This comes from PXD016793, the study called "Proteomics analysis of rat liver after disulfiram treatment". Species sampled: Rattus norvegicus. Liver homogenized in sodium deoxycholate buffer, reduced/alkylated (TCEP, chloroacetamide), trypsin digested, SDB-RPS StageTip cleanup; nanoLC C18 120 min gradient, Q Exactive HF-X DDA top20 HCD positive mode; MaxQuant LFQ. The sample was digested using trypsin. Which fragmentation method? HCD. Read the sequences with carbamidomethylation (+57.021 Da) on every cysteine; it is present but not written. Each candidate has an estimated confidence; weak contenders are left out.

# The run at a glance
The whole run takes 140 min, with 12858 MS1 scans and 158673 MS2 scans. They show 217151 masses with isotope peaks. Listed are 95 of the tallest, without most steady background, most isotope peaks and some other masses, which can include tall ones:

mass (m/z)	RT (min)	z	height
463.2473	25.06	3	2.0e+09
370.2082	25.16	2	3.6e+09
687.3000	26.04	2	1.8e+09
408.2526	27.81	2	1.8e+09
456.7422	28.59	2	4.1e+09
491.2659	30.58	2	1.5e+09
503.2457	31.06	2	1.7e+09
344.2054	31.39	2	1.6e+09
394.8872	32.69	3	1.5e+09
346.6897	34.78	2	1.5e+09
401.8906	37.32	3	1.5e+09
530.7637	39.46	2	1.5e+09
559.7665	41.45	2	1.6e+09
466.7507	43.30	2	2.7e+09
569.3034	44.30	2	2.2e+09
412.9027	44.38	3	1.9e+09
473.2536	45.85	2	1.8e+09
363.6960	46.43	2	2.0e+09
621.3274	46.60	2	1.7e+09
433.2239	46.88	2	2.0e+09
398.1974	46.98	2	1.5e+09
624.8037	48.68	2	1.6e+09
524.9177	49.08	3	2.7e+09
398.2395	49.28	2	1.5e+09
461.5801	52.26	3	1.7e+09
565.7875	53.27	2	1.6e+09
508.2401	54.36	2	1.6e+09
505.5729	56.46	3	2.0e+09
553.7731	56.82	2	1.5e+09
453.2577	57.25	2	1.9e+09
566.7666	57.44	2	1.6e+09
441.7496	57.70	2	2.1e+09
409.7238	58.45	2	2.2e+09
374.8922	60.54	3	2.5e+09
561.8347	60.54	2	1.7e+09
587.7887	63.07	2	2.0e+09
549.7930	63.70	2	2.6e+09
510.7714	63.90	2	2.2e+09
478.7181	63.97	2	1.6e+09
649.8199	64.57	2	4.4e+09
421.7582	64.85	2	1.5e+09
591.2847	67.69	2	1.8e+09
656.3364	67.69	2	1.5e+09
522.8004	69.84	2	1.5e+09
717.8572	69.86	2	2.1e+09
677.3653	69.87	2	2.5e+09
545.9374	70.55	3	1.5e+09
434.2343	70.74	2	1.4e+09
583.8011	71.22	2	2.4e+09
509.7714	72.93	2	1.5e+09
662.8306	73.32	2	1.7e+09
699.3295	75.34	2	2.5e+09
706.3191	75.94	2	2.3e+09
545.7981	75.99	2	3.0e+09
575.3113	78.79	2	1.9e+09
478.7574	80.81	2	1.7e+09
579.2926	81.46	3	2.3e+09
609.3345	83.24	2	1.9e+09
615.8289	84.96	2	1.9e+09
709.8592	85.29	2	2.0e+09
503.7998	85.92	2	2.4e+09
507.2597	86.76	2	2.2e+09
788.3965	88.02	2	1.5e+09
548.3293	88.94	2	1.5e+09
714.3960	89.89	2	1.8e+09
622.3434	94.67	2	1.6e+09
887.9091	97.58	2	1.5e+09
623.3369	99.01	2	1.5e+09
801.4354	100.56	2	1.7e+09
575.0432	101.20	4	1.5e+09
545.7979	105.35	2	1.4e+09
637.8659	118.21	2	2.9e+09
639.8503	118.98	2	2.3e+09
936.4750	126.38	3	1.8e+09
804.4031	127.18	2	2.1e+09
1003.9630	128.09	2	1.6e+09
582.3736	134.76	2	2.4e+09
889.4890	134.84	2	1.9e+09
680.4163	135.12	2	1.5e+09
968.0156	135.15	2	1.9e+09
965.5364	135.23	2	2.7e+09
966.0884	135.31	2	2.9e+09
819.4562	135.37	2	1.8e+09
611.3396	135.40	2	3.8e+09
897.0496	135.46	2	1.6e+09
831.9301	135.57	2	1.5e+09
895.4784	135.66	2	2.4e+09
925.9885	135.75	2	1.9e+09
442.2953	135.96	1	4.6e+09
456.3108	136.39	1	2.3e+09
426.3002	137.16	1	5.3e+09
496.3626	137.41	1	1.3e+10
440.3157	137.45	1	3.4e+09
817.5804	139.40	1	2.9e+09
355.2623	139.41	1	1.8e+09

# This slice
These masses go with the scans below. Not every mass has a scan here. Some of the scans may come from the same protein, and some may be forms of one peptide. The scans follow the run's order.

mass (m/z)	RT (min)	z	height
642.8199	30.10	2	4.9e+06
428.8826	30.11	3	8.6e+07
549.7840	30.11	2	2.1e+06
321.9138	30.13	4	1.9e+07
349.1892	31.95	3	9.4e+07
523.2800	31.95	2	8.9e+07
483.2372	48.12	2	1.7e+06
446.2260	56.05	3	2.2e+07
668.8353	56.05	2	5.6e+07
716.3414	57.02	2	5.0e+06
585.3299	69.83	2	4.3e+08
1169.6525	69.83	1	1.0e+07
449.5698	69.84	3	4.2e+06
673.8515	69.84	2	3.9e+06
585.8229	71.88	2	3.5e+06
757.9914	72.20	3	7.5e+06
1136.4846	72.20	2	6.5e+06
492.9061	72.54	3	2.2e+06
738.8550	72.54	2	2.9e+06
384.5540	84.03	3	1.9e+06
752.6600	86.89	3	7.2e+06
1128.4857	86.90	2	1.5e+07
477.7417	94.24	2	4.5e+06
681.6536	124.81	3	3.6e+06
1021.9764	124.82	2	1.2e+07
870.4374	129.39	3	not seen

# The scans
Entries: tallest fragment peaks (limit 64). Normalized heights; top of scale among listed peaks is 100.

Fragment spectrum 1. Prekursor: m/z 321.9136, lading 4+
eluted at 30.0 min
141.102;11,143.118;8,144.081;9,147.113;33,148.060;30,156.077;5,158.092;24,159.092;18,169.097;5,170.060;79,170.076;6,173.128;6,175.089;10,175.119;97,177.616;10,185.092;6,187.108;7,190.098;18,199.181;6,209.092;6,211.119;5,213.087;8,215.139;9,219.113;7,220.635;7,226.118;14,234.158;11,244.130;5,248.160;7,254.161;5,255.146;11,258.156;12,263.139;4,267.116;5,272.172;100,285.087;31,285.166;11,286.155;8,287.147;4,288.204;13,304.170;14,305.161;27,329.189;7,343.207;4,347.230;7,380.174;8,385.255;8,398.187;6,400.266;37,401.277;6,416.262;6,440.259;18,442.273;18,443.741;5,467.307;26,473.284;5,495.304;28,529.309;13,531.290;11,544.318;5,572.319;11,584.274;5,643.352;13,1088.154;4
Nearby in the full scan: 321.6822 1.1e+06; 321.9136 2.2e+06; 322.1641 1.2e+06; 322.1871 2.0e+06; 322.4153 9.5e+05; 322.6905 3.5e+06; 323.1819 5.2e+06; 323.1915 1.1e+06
Fragment assignments: 158.09 = y1-NH3; 159.09 = W immonium; 175.12 = y1; 254.16 = y2-H2O; 255.15 = y2-NH3; 272.17 = y2; 400.27 = y3; 443.74 = y8(2+); 572.32 = y5; 643.35 = y6
Assignment: WDPDKAGDKPR
ID confidence: confident, 99%

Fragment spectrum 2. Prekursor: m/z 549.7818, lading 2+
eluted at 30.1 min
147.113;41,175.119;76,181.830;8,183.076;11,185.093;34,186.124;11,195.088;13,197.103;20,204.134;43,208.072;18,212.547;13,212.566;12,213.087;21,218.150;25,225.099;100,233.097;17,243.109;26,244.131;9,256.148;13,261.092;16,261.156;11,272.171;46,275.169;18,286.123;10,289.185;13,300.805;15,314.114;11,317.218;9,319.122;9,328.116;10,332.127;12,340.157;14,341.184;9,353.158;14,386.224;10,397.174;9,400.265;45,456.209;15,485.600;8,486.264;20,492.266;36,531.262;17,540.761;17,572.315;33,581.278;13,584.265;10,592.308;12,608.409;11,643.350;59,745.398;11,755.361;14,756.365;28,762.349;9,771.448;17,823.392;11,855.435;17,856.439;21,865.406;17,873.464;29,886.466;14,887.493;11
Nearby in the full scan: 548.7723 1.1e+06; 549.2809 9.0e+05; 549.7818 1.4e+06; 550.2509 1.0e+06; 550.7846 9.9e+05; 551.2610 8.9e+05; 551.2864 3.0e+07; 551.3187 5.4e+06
Against scan 1, the neutral mass is about 186.08 Da lighter. The two peak together, so the shorter may have broken off the longer in the ion source. The peaks in common include scan 1's y1, y2, y3, y5 and y6.
Fragment assignments: 175.12 = y1; 185.09 = a2; 213.09 = b2; 272.17 = y2; 328.12 = b3; 341.18 = internal PDK; 386.22 = y7(2+); 400.27 = y3; 456.21 = b4; 492.27 = y9(2+); 572.32 = y5; 584.27 = b6; 643.35 = y6; 771.45 = y7; 886.47 = y8
Assignment: DPDKAGDKPR
ID confidence: confident, 99%

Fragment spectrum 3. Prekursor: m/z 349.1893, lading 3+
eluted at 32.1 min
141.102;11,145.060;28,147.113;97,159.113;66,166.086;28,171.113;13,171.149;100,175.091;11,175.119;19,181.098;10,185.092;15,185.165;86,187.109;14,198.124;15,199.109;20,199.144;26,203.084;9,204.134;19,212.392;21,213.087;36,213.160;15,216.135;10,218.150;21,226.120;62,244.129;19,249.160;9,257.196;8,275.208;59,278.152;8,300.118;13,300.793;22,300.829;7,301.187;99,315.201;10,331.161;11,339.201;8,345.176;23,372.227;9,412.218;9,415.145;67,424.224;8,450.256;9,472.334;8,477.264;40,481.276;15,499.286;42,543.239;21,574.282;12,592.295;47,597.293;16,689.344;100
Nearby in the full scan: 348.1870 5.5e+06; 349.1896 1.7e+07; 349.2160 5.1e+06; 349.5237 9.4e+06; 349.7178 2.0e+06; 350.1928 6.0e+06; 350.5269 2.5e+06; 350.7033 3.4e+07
Fragment assignments: 145.06 = b2; 147.11 = y1; 187.11 = y3-NH3(2+); 216.14 = a3; 226.12 = b3-H2O; 244.13 = b3; 257.20 = y2-H2O; 275.21 = y2; 300.12 = internal PDS; 331.16 = internal SDK; 339.20 = b4-H2O; 345.18 = y6(2+); 372.23 = y3-H2O; 415.15 = internal PDSD; 477.26 = y4; 543.24 = internal PDSDK; 574.28 = y5-H2O; 592.30 = y5; 689.34 = y6
Assignment: GSVLPDSDKK
ID confidence: confident, 99%

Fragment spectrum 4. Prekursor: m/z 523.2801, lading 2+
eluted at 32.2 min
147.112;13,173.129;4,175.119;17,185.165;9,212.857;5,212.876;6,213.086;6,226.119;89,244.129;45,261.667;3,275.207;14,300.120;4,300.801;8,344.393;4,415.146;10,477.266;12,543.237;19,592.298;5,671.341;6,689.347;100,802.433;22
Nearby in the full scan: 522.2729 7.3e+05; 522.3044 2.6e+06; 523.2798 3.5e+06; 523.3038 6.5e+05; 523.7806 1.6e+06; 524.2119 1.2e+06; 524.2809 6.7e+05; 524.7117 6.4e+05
Same neutral mass as scan 3, at another charge and at about the same time. Shared peaks include that scan's b3, y1, y2, y4, y5 and y6.
Fragment assignments: 147.11 = y1; 213.09 = internal PD; 226.12 = b3-H2O; 244.13 = b3; 275.21 = y2; 300.12 = internal PDS; 415.15 = internal PDSD; 477.27 = y4; 543.24 = internal PDSDK; 592.30 = y5; 671.34 = y6-H2O; 689.35 = y6; 802.43 = y7
Assignment: GSVLPDSDKK
ID confidence: confident, 99%

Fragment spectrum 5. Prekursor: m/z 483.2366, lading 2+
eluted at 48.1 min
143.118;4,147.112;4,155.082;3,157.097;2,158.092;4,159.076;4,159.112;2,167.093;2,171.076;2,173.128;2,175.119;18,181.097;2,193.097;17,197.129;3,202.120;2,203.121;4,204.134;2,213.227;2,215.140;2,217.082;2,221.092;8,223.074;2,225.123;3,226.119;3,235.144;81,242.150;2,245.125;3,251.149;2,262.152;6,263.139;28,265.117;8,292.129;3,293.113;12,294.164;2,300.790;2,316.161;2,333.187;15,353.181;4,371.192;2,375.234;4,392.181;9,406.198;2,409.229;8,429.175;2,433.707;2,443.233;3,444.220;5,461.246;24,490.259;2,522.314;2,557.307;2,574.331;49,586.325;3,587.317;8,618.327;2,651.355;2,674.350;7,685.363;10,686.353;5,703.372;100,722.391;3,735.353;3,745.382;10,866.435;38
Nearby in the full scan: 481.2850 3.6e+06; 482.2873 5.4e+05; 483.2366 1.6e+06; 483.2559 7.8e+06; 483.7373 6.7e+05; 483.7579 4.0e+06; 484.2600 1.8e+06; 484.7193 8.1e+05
Fragment assignments: 158.09 = y1-NH3; 175.12 = y1; 193.10 = a2; 221.09 = b2; 245.13 = y2-NH3; 262.15 = y2; 292.13 = b3; 294.16 = y5(2+); 375.23 = y3; 490.26 = y4; 587.32 = y5; 674.35 = y6; 745.38 = y7
Assignment: GYASPDLSR
ID confidence: confident, 99%
Likely interfering peptide: VYELQASR, charge 2, m/z 483.26; its peaks: 263.14 = b2; 333.19 = y3; 392.18 = b3; 461.25 = y4; 574.33 = y5; 703.37 = y6; 866.44 = y7

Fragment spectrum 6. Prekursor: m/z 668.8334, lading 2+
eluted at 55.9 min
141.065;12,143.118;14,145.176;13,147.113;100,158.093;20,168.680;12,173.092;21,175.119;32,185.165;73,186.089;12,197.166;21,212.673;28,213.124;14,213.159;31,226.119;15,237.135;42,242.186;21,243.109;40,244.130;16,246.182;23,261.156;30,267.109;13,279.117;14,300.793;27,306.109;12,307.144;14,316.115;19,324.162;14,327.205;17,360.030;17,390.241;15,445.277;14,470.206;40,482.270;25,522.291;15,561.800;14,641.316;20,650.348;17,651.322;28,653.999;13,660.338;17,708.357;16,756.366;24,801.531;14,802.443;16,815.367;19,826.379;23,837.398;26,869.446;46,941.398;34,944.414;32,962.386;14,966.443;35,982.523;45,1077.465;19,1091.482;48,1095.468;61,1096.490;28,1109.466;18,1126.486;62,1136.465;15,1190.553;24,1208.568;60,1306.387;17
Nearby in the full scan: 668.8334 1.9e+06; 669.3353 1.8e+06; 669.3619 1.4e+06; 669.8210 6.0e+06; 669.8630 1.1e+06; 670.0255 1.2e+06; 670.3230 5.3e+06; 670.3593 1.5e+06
Fragment assignments: 147.11 = y1; 242.19 = b2; 246.18 = y2; 316.12 = internal EEG; 522.29 = y4; 651.32 = y5; 708.36 = y6; 815.37 = b7; 837.40 = y7; 944.41 = b8; 966.44 = y8; 1077.47 = y9-H2O; 1091.48 = b9; 1095.47 = y9; 1190.55 = b10; 1208.57 = y10
Assignment: KLEEEGEEFVK
ID confidence: confident, 99%

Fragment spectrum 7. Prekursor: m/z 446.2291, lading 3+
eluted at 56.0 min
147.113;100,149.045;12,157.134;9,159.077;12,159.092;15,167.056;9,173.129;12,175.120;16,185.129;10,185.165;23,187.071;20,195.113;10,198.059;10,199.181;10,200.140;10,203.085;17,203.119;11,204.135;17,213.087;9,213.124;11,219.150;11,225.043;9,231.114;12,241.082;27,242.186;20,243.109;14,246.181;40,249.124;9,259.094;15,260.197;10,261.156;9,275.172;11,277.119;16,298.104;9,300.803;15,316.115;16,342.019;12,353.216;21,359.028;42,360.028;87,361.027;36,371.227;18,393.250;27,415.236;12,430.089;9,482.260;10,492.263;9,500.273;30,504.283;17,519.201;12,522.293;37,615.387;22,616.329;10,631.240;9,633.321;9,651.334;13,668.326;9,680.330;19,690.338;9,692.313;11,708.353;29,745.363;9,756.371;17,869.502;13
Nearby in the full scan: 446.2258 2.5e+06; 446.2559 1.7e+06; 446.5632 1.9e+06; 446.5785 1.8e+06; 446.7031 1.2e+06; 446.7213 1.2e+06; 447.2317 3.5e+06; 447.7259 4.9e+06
Same neutral mass as scan 6, in a different charge state and at about the same time. The peaks in common include scan 6's b2, y1, y2, y4, y5 and y6.
Fragment assignments: 147.11 = y1; 242.19 = b2; 246.18 = y2; 298.10 = internal EEG-H2O; 316.12 = internal EEG; 353.22 = b3-H2O; 371.23 = b3; 393.25 = y3; 482.26 = b4-H2O; 500.27 = b4; 504.28 = y4-H2O; 522.29 = y4; 633.32 = y5-H2O; 651.33 = y5; 668.33 = b6-H2O; 690.34 = y6-H2O; 708.35 = y6
Assignment: KLEEEGEEFVK
ID confidence: fairly confident, 90%

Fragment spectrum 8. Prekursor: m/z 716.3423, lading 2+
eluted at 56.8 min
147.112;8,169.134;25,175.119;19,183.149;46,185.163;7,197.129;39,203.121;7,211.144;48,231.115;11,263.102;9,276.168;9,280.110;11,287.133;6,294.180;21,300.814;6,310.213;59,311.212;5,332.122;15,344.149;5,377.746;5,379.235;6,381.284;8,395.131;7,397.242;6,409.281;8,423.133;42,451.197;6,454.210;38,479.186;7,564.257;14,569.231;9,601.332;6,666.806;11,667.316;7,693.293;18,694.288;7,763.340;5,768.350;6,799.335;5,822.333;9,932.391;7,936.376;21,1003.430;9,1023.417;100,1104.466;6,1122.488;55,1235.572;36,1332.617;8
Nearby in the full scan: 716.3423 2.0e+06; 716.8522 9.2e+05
Fragment assignments: 169.13 = a2; 175.12 = y1; 183.15 = internal PL-CO; 197.13 = b2; 211.14 = internal PL; 276.17 = y2; 310.21 = b3; 381.28 = a4; 397.24 = internal PLVS; 409.28 = b4; 564.26 = y4; 666.81 = y11(2+); 693.29 = y5; 822.33 = y6; 936.38 = y7; 1023.42 = y8; 1104.47 = y9-H2O; 1122.49 = y9; 1235.57 = y10; 1332.62 = y11
Assignment: VPLVSNEECQTR
ID confidence: fairly confident, 90%

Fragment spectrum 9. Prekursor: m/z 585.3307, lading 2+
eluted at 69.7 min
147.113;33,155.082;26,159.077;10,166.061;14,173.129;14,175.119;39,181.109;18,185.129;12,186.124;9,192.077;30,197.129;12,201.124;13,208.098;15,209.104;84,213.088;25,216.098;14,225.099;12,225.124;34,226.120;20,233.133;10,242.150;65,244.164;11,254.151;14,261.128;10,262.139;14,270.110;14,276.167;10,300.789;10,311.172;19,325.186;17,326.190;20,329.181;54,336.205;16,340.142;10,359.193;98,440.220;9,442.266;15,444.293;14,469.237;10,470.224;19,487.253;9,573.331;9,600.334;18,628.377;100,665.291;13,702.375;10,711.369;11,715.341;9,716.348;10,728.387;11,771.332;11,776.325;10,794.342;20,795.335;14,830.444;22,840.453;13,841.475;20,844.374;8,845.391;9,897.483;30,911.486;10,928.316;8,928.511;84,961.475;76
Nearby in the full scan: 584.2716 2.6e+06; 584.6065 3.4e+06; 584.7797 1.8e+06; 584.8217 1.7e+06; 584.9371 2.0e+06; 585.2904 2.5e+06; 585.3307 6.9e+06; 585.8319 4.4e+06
Fragment assignments: 147.11 = y1; 225.12 = b2-NH3; 242.15 = b2; 262.14 = y2; 311.17 = b3-H2O; 329.18 = b3; 359.19 = y3; 442.27 = b4; 469.24 = y4-H2O; 470.22 = y4-NH3; 487.25 = y4; 600.33 = y5; 711.37 = y6-NH3; 728.39 = y6; 841.48 = y7; 911.49 = y8-NH3; 928.51 = y8
Assignment: LQSLQLQPDK
ID confidence: confident, 99%

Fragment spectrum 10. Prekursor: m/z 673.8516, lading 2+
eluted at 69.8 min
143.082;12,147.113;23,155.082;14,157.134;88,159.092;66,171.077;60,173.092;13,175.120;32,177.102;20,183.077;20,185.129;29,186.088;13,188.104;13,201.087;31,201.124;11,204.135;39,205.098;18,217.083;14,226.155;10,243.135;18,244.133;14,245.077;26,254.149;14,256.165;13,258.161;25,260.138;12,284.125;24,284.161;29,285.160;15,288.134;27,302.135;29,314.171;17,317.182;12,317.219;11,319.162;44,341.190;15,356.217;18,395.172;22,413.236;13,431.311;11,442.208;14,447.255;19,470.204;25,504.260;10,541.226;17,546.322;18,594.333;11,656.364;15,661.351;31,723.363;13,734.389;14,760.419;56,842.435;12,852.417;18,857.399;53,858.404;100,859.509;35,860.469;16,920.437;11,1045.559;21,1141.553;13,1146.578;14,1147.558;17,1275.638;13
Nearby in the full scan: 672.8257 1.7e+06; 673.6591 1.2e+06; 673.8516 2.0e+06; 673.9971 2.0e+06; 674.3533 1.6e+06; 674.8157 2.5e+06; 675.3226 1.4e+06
Fragment assignments: 147.11 = y1; 159.09 = W immonium; 173.09 = a2; 183.08 = b2-H2O; 201.09 = b2; 204.14 = y2; 284.13 = b3-H2O; 302.14 = b3; 314.17 = internal VVD; 319.16 = y3; 413.24 = internal VVDV; 447.26 = y4; 470.20 = b4-H2O; 546.32 = y5; 661.35 = y6; 760.42 = y7; 1045.56 = y9
Assignment: EATWVVDVKN[+0.9840]GK
ID confidence: fairly confident, 95%

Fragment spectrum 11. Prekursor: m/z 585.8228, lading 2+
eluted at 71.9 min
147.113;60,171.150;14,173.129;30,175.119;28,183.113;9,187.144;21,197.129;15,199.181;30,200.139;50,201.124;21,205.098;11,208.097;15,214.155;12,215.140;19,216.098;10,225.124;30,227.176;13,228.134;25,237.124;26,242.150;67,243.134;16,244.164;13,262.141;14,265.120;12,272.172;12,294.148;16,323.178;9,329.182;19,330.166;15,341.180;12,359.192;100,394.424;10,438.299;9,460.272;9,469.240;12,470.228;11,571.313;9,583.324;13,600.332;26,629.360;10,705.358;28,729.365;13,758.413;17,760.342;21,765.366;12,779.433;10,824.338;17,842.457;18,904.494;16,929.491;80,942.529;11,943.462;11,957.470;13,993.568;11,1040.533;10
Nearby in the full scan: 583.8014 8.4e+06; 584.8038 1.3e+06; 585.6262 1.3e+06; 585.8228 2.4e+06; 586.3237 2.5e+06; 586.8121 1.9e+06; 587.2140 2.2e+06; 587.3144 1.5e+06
Compared with scan 9, the neutral mass is about 0.98 Da heavier. Recurring here: that scan's b2, b3, y1, y2, y3 and y5. Moved by the same mass: scan 9's y6 to 729.37, y7 to 842.46, y8 to 929.49.
Fragment assignments: 147.11 = y1; 173.13 = internal SL-CO; 183.11 = internal SL-H2O; 201.12 = internal SL; 214.16 = a2; 215.14 = internal LQ[+0.9840]-CO; 216.10 = internal QS; 225.12 = b2-NH3; 242.15 = b2; 243.13 = internal LQ[+0.9840]; 262.14 = y2; 329.18 = b3; 330.17 = internal SLQ[+0.9840]; 341.18 = y3-H2O; 359.19 = y3; 469.24 = y4-H2O; 470.23 = y4-NH3; 571.31 = b5; 600.33 = y5; 729.37 = y6; 842.46 = y7; 929.49 = y8; 1040.53 = y9-NH3
Assignment: LQSLQ[+0.9840]LQPDK
ID confidence: confident, 99%

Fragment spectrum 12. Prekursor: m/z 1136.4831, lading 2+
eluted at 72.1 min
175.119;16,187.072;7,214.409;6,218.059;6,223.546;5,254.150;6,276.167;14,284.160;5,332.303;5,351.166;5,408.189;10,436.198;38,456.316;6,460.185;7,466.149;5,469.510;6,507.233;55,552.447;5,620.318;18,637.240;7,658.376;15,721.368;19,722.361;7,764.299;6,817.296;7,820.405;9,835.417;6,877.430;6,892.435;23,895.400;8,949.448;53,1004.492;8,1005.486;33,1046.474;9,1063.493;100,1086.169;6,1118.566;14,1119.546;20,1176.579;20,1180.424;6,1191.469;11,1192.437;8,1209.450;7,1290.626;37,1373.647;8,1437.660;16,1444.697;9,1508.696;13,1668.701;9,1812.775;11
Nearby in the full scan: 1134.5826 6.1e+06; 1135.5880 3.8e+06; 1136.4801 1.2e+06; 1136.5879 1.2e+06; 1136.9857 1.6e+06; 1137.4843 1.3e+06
Fragment assignments: 175.12 = y1; 187.07 = b2; 218.06 = internal CG; 276.17 = y2; 436.20 = y3; 460.19 = b4; 507.23 = y4; 620.32 = y5; 721.37 = y6; 817.30 = b8-H2O; 835.42 = y7; 892.44 = y8; 949.45 = y9; 1046.47 = y10-NH3; 1063.49 = y10; 1176.58 = y11; 1191.47 = b11-H2O; 1192.44 = b11-NH3; 1290.63 = y12; 1437.66 = y13; 1444.70 = y14-CH4SO; 1508.70 = y14; 1812.78 = y17
Assignment: EGICGSCAM[+15.9949]NINGGNTLACTR
ID confidence: confident, 99%

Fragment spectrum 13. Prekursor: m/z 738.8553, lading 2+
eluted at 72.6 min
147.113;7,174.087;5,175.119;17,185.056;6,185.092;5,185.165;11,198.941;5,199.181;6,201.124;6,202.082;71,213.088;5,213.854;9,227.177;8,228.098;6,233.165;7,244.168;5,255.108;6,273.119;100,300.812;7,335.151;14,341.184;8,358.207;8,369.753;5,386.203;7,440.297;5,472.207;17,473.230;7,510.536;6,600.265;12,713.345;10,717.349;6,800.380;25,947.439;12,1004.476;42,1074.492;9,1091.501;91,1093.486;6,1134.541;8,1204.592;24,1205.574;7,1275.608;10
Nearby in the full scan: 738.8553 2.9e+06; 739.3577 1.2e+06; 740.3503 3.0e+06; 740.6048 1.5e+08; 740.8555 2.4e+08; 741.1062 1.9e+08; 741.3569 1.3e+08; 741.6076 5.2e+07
Fragment assignments: 174.09 = a2; 175.12 = y1; 185.06 = b2-NH3; 201.12 = internal LS; 202.08 = b2; 255.11 = b3-H2O; 273.12 = b3; 335.15 = y2; 358.21 = a4; 386.20 = b4; 472.21 = y3; 473.23 = b5; 600.27 = y4; 713.35 = y5; 800.38 = y6; 947.44 = y7; 1004.48 = y8; 1074.49 = y9-NH3; 1091.50 = y9; 1204.59 = y10; 1275.61 = y11
Assignment: SNALSGFSLQHCR
ID confidence: confident, 99%

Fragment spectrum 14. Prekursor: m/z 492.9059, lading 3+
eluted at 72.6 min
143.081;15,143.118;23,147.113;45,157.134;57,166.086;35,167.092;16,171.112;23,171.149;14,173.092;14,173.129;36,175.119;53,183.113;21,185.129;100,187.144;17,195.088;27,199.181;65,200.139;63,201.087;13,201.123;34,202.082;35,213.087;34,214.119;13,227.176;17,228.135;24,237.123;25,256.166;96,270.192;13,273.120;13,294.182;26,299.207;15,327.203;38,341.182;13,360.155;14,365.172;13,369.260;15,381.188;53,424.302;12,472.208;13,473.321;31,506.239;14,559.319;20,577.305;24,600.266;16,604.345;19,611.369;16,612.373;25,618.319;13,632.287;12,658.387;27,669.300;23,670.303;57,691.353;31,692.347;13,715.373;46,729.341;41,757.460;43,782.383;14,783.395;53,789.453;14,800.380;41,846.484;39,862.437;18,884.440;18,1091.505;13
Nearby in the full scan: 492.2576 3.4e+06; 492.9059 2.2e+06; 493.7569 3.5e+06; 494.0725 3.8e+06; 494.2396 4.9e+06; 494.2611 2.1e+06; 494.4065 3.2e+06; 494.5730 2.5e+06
Same neutral mass as scan 13, in a different charge state and at about the same time. Shared peaks include scan 13's b2, b3, y1, y3, y4, y6 and y9.
Fragment assignments: 175.12 = y1; 202.08 = b2; 273.12 = b3; 472.21 = y3; 600.27 = y4; 800.38 = y6; 1091.51 = y9
Assignment: SNALSGFSLQHCR
ID confidence: fairly confident, 90%

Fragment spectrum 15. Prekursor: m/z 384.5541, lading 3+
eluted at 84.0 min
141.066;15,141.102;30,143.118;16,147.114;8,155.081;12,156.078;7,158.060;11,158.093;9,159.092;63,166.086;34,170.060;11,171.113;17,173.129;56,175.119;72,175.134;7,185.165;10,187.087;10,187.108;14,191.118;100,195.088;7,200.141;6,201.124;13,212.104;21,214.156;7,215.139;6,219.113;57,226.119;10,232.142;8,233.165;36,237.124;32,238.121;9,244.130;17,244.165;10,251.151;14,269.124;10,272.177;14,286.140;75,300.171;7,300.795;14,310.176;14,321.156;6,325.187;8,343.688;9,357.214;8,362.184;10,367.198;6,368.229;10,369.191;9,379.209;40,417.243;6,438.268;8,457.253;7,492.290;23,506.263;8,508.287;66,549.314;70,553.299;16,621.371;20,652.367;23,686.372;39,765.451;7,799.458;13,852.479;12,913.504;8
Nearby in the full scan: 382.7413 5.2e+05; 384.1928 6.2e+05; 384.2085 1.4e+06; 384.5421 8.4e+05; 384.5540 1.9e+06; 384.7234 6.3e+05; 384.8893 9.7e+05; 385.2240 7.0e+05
Fragment assignments: 147.11 = y1; 159.09 = W immonium; 272.18 = a2; 300.17 = b2; 310.18 = y2; 369.19 = b3-H2O; 438.27 = y3; 553.30 = y4; 652.37 = y5; 765.45 = y6; 852.48 = y7
Assignment: LWSIVDKYK
ID confidence: fairly confident, 90%

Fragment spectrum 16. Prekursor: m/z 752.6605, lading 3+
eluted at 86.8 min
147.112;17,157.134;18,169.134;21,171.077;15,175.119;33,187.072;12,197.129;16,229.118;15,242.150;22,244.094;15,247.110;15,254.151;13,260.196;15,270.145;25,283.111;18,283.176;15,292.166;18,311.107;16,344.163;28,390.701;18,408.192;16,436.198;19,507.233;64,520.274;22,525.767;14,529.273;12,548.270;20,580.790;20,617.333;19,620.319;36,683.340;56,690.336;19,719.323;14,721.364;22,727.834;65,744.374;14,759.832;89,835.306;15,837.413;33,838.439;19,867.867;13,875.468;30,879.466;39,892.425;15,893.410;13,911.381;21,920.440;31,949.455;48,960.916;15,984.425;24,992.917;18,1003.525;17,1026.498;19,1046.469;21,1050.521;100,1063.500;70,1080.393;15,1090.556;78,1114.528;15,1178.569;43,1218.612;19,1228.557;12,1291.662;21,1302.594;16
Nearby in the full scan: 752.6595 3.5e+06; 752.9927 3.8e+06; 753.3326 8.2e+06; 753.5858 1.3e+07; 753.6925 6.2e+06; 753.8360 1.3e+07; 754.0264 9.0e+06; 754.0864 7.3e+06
Relative to scan 12, the neutral mass is about 15.99 Da lighter. Recurring here: scan 12's y1, y3, y4, y5, y6, y8, y9 and y10.
Fragment assignments: 175.12 = y1; 187.07 = b2; 436.20 = y3; 507.23 = y4; 620.32 = y5; 721.36 = y6; 835.31 = b8; 892.43 = y8; 949.46 = y9; 1046.47 = y10-NH3; 1063.50 = y10; 1080.39 = b10
Assignment: EGICGSCAMNINGGNTLACTR
ID confidence: confident, 99%

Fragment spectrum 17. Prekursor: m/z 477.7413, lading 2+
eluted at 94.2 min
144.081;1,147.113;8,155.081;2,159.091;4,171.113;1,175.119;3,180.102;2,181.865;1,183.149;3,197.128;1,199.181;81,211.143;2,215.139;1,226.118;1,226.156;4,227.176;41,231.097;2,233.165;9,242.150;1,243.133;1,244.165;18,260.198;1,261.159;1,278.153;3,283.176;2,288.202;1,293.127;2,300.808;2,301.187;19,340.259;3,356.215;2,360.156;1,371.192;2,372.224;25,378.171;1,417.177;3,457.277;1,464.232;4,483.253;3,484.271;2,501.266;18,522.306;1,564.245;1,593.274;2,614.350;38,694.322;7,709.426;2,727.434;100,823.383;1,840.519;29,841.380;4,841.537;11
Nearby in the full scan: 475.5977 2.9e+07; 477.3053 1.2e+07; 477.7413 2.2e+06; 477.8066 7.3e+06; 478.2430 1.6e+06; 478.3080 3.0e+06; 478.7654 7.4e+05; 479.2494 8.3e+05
Fragment assignments: 147.11 = y1; 159.09 = W immonium; 233.17 = a2; 261.16 = b2; 278.15 = y2; 464.23 = y3; 593.27 = y4; 694.32 = y5; 823.38 = y6-H2O
Assignment: IFTEWMK
ID confidence: fairly confident, 90%

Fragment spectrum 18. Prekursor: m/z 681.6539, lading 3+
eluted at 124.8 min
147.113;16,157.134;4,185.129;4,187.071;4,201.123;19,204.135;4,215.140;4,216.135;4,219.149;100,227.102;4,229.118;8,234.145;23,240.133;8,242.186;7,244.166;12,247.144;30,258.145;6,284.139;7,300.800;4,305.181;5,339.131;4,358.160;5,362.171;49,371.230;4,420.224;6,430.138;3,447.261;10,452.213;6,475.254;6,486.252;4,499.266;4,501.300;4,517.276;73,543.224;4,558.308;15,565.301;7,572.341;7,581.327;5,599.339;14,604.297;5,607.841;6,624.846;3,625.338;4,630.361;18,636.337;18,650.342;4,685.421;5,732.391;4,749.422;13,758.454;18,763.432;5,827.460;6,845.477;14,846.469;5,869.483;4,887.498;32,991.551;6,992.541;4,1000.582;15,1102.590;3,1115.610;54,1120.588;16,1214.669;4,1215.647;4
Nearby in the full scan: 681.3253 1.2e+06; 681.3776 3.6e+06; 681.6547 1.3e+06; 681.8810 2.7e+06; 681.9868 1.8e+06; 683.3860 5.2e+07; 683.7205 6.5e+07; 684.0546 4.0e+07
Fragment assignments: 147.11 = y1; 187.07 = b2; 204.14 = y2; 305.18 = y3; 430.14 = b4-H2O; 452.21 = y4; 501.30 = y5-CH4SO; 543.22 = b5-H2O; 565.30 = y5; 572.34 = y6-CH4SO; 636.34 = y6; 685.42 = y7-CH4SO; 732.39 = y7-NH3; 749.42 = y7; 845.48 = y8-NH3
Assignment: ADCTITMADSDLLALM[+15.9949]TGK
ID confidence: fairly confident, 90%

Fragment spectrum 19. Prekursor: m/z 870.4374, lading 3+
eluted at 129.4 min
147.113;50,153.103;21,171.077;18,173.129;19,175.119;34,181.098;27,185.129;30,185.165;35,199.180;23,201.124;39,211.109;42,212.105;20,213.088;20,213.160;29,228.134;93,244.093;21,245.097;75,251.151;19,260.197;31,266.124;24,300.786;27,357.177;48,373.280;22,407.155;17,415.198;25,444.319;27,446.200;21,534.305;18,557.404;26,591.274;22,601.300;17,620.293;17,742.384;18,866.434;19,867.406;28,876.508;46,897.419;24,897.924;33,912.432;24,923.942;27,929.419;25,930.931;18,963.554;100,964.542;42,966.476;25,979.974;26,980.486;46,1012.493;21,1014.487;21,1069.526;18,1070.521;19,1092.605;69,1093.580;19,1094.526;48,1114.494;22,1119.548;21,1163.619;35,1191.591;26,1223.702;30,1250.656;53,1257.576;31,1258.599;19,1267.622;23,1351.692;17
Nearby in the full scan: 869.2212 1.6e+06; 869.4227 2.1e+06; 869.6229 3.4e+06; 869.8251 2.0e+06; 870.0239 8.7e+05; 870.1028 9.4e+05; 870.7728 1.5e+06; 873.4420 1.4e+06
Fragment assignments: 147.11 = y1; 185.13 = internal IA; 211.11 = b2-NH3; 228.13 = b2; 244.09 = internal DQ; 251.15 = internal IH; 260.20 = y2; 357.18 = b3; 373.28 = y3; 407.16 = internal DQY; 444.32 = y4; 557.40 = y5; 601.30 = b5; 620.29 = b10-H2O(2+); 876.51 = y8; 963.55 = y9; 966.48 = b8; 1092.61 = y10; 1094.53 = b9; 1163.62 = y11; 1250.66 = y12; 1257.58 = b10; 1351.69 = y13
Assignment: VQEMIIHDQYTSAESGFDIALLK picked at isotope +1
ID confidence: confident, 99%

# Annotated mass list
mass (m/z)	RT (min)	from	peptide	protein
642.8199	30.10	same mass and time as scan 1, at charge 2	WDPDKAGDKPR	Sdhb
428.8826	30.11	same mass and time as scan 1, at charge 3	WDPDKAGDKPR	Sdhb
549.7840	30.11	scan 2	DPDKAGDKPR	Sdhb
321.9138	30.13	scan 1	WDPDKAGDKPR	Sdhb
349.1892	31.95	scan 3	GSVLPDSDKK	Scp2
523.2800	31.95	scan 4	GSVLPDSDKK	Scp2
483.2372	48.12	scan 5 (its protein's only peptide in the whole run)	GYASPDLSR	Raf1 (rests on one peptide)
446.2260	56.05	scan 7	KLEEEGEEFVK	Scp2
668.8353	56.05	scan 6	KLEEEGEEFVK	Scp2
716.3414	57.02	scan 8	VPLVSNEECQTR	F11
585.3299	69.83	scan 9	LQSLQLQPDK	Scp2
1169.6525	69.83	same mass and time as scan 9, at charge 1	LQSLQLQPDK	Scp2
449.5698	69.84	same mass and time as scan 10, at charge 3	EATWVVDVKN[+0.9840]GK	Scp2
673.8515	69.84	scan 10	EATWVVDVKN[+0.9840]GK	Scp2
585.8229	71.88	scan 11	LQSLQ[+0.9840]LQPDK	Scp2
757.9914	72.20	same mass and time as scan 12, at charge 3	EGICGSCAM[+15.9949]NINGGNTLACTR	Sdhb
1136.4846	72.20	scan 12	EGICGSCAM[+15.9949]NINGGNTLACTR	Sdhb
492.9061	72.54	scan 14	SNALSGFSLQHCR	F11
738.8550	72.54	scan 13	SNALSGFSLQHCR	F11
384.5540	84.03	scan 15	LWSIVDKYK	Acss2
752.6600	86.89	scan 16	EGICGSCAMNINGGNTLACTR	Sdhb
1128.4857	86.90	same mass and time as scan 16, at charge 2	EGICGSCAMNINGGNTLACTR	Sdhb
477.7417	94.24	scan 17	IFTEWMK	Acss2
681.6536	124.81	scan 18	ADCTITMADSDLLALM[+15.9949]TGK	Scp2
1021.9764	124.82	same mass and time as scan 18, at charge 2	ADCTITMADSDLLALM[+15.9949]TGK	Scp2
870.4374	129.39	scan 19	VQEMIIHDQYTSAESGFDIALLK picked at isotope +1	F11

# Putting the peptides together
- Scans 1, 2, 12 and 16: 3 peptides of Succinate dehydrogenase [ubiquinone] iron-sulfur subunit, mitochondrial (Sdhb, P21913). These scans cover residues 49-59 and 97-117 of its 282 residues.
- Scans 3, 4, 6, 7, 9, 10, 11 and 18: 5 peptides of Sterol carrier protein 2 (Scp2, P11915). These scans cover residues 443-453, 471-511 and 535-544 of its 547 residues.
- Scans 8, 13, 14 and 19: 3 peptides of Coagulation factor XI (F11, A0A0G2K4I9). These scans cover residues 272-284, 460-482 and 502-513 of its 590 residues.
- Scans 15 and 17: 2 peptides of Propionate--CoA ligase (Acss2, A0A8I6GJ11). These scans cover residues 105-111 and 421-429 of its 728 residues.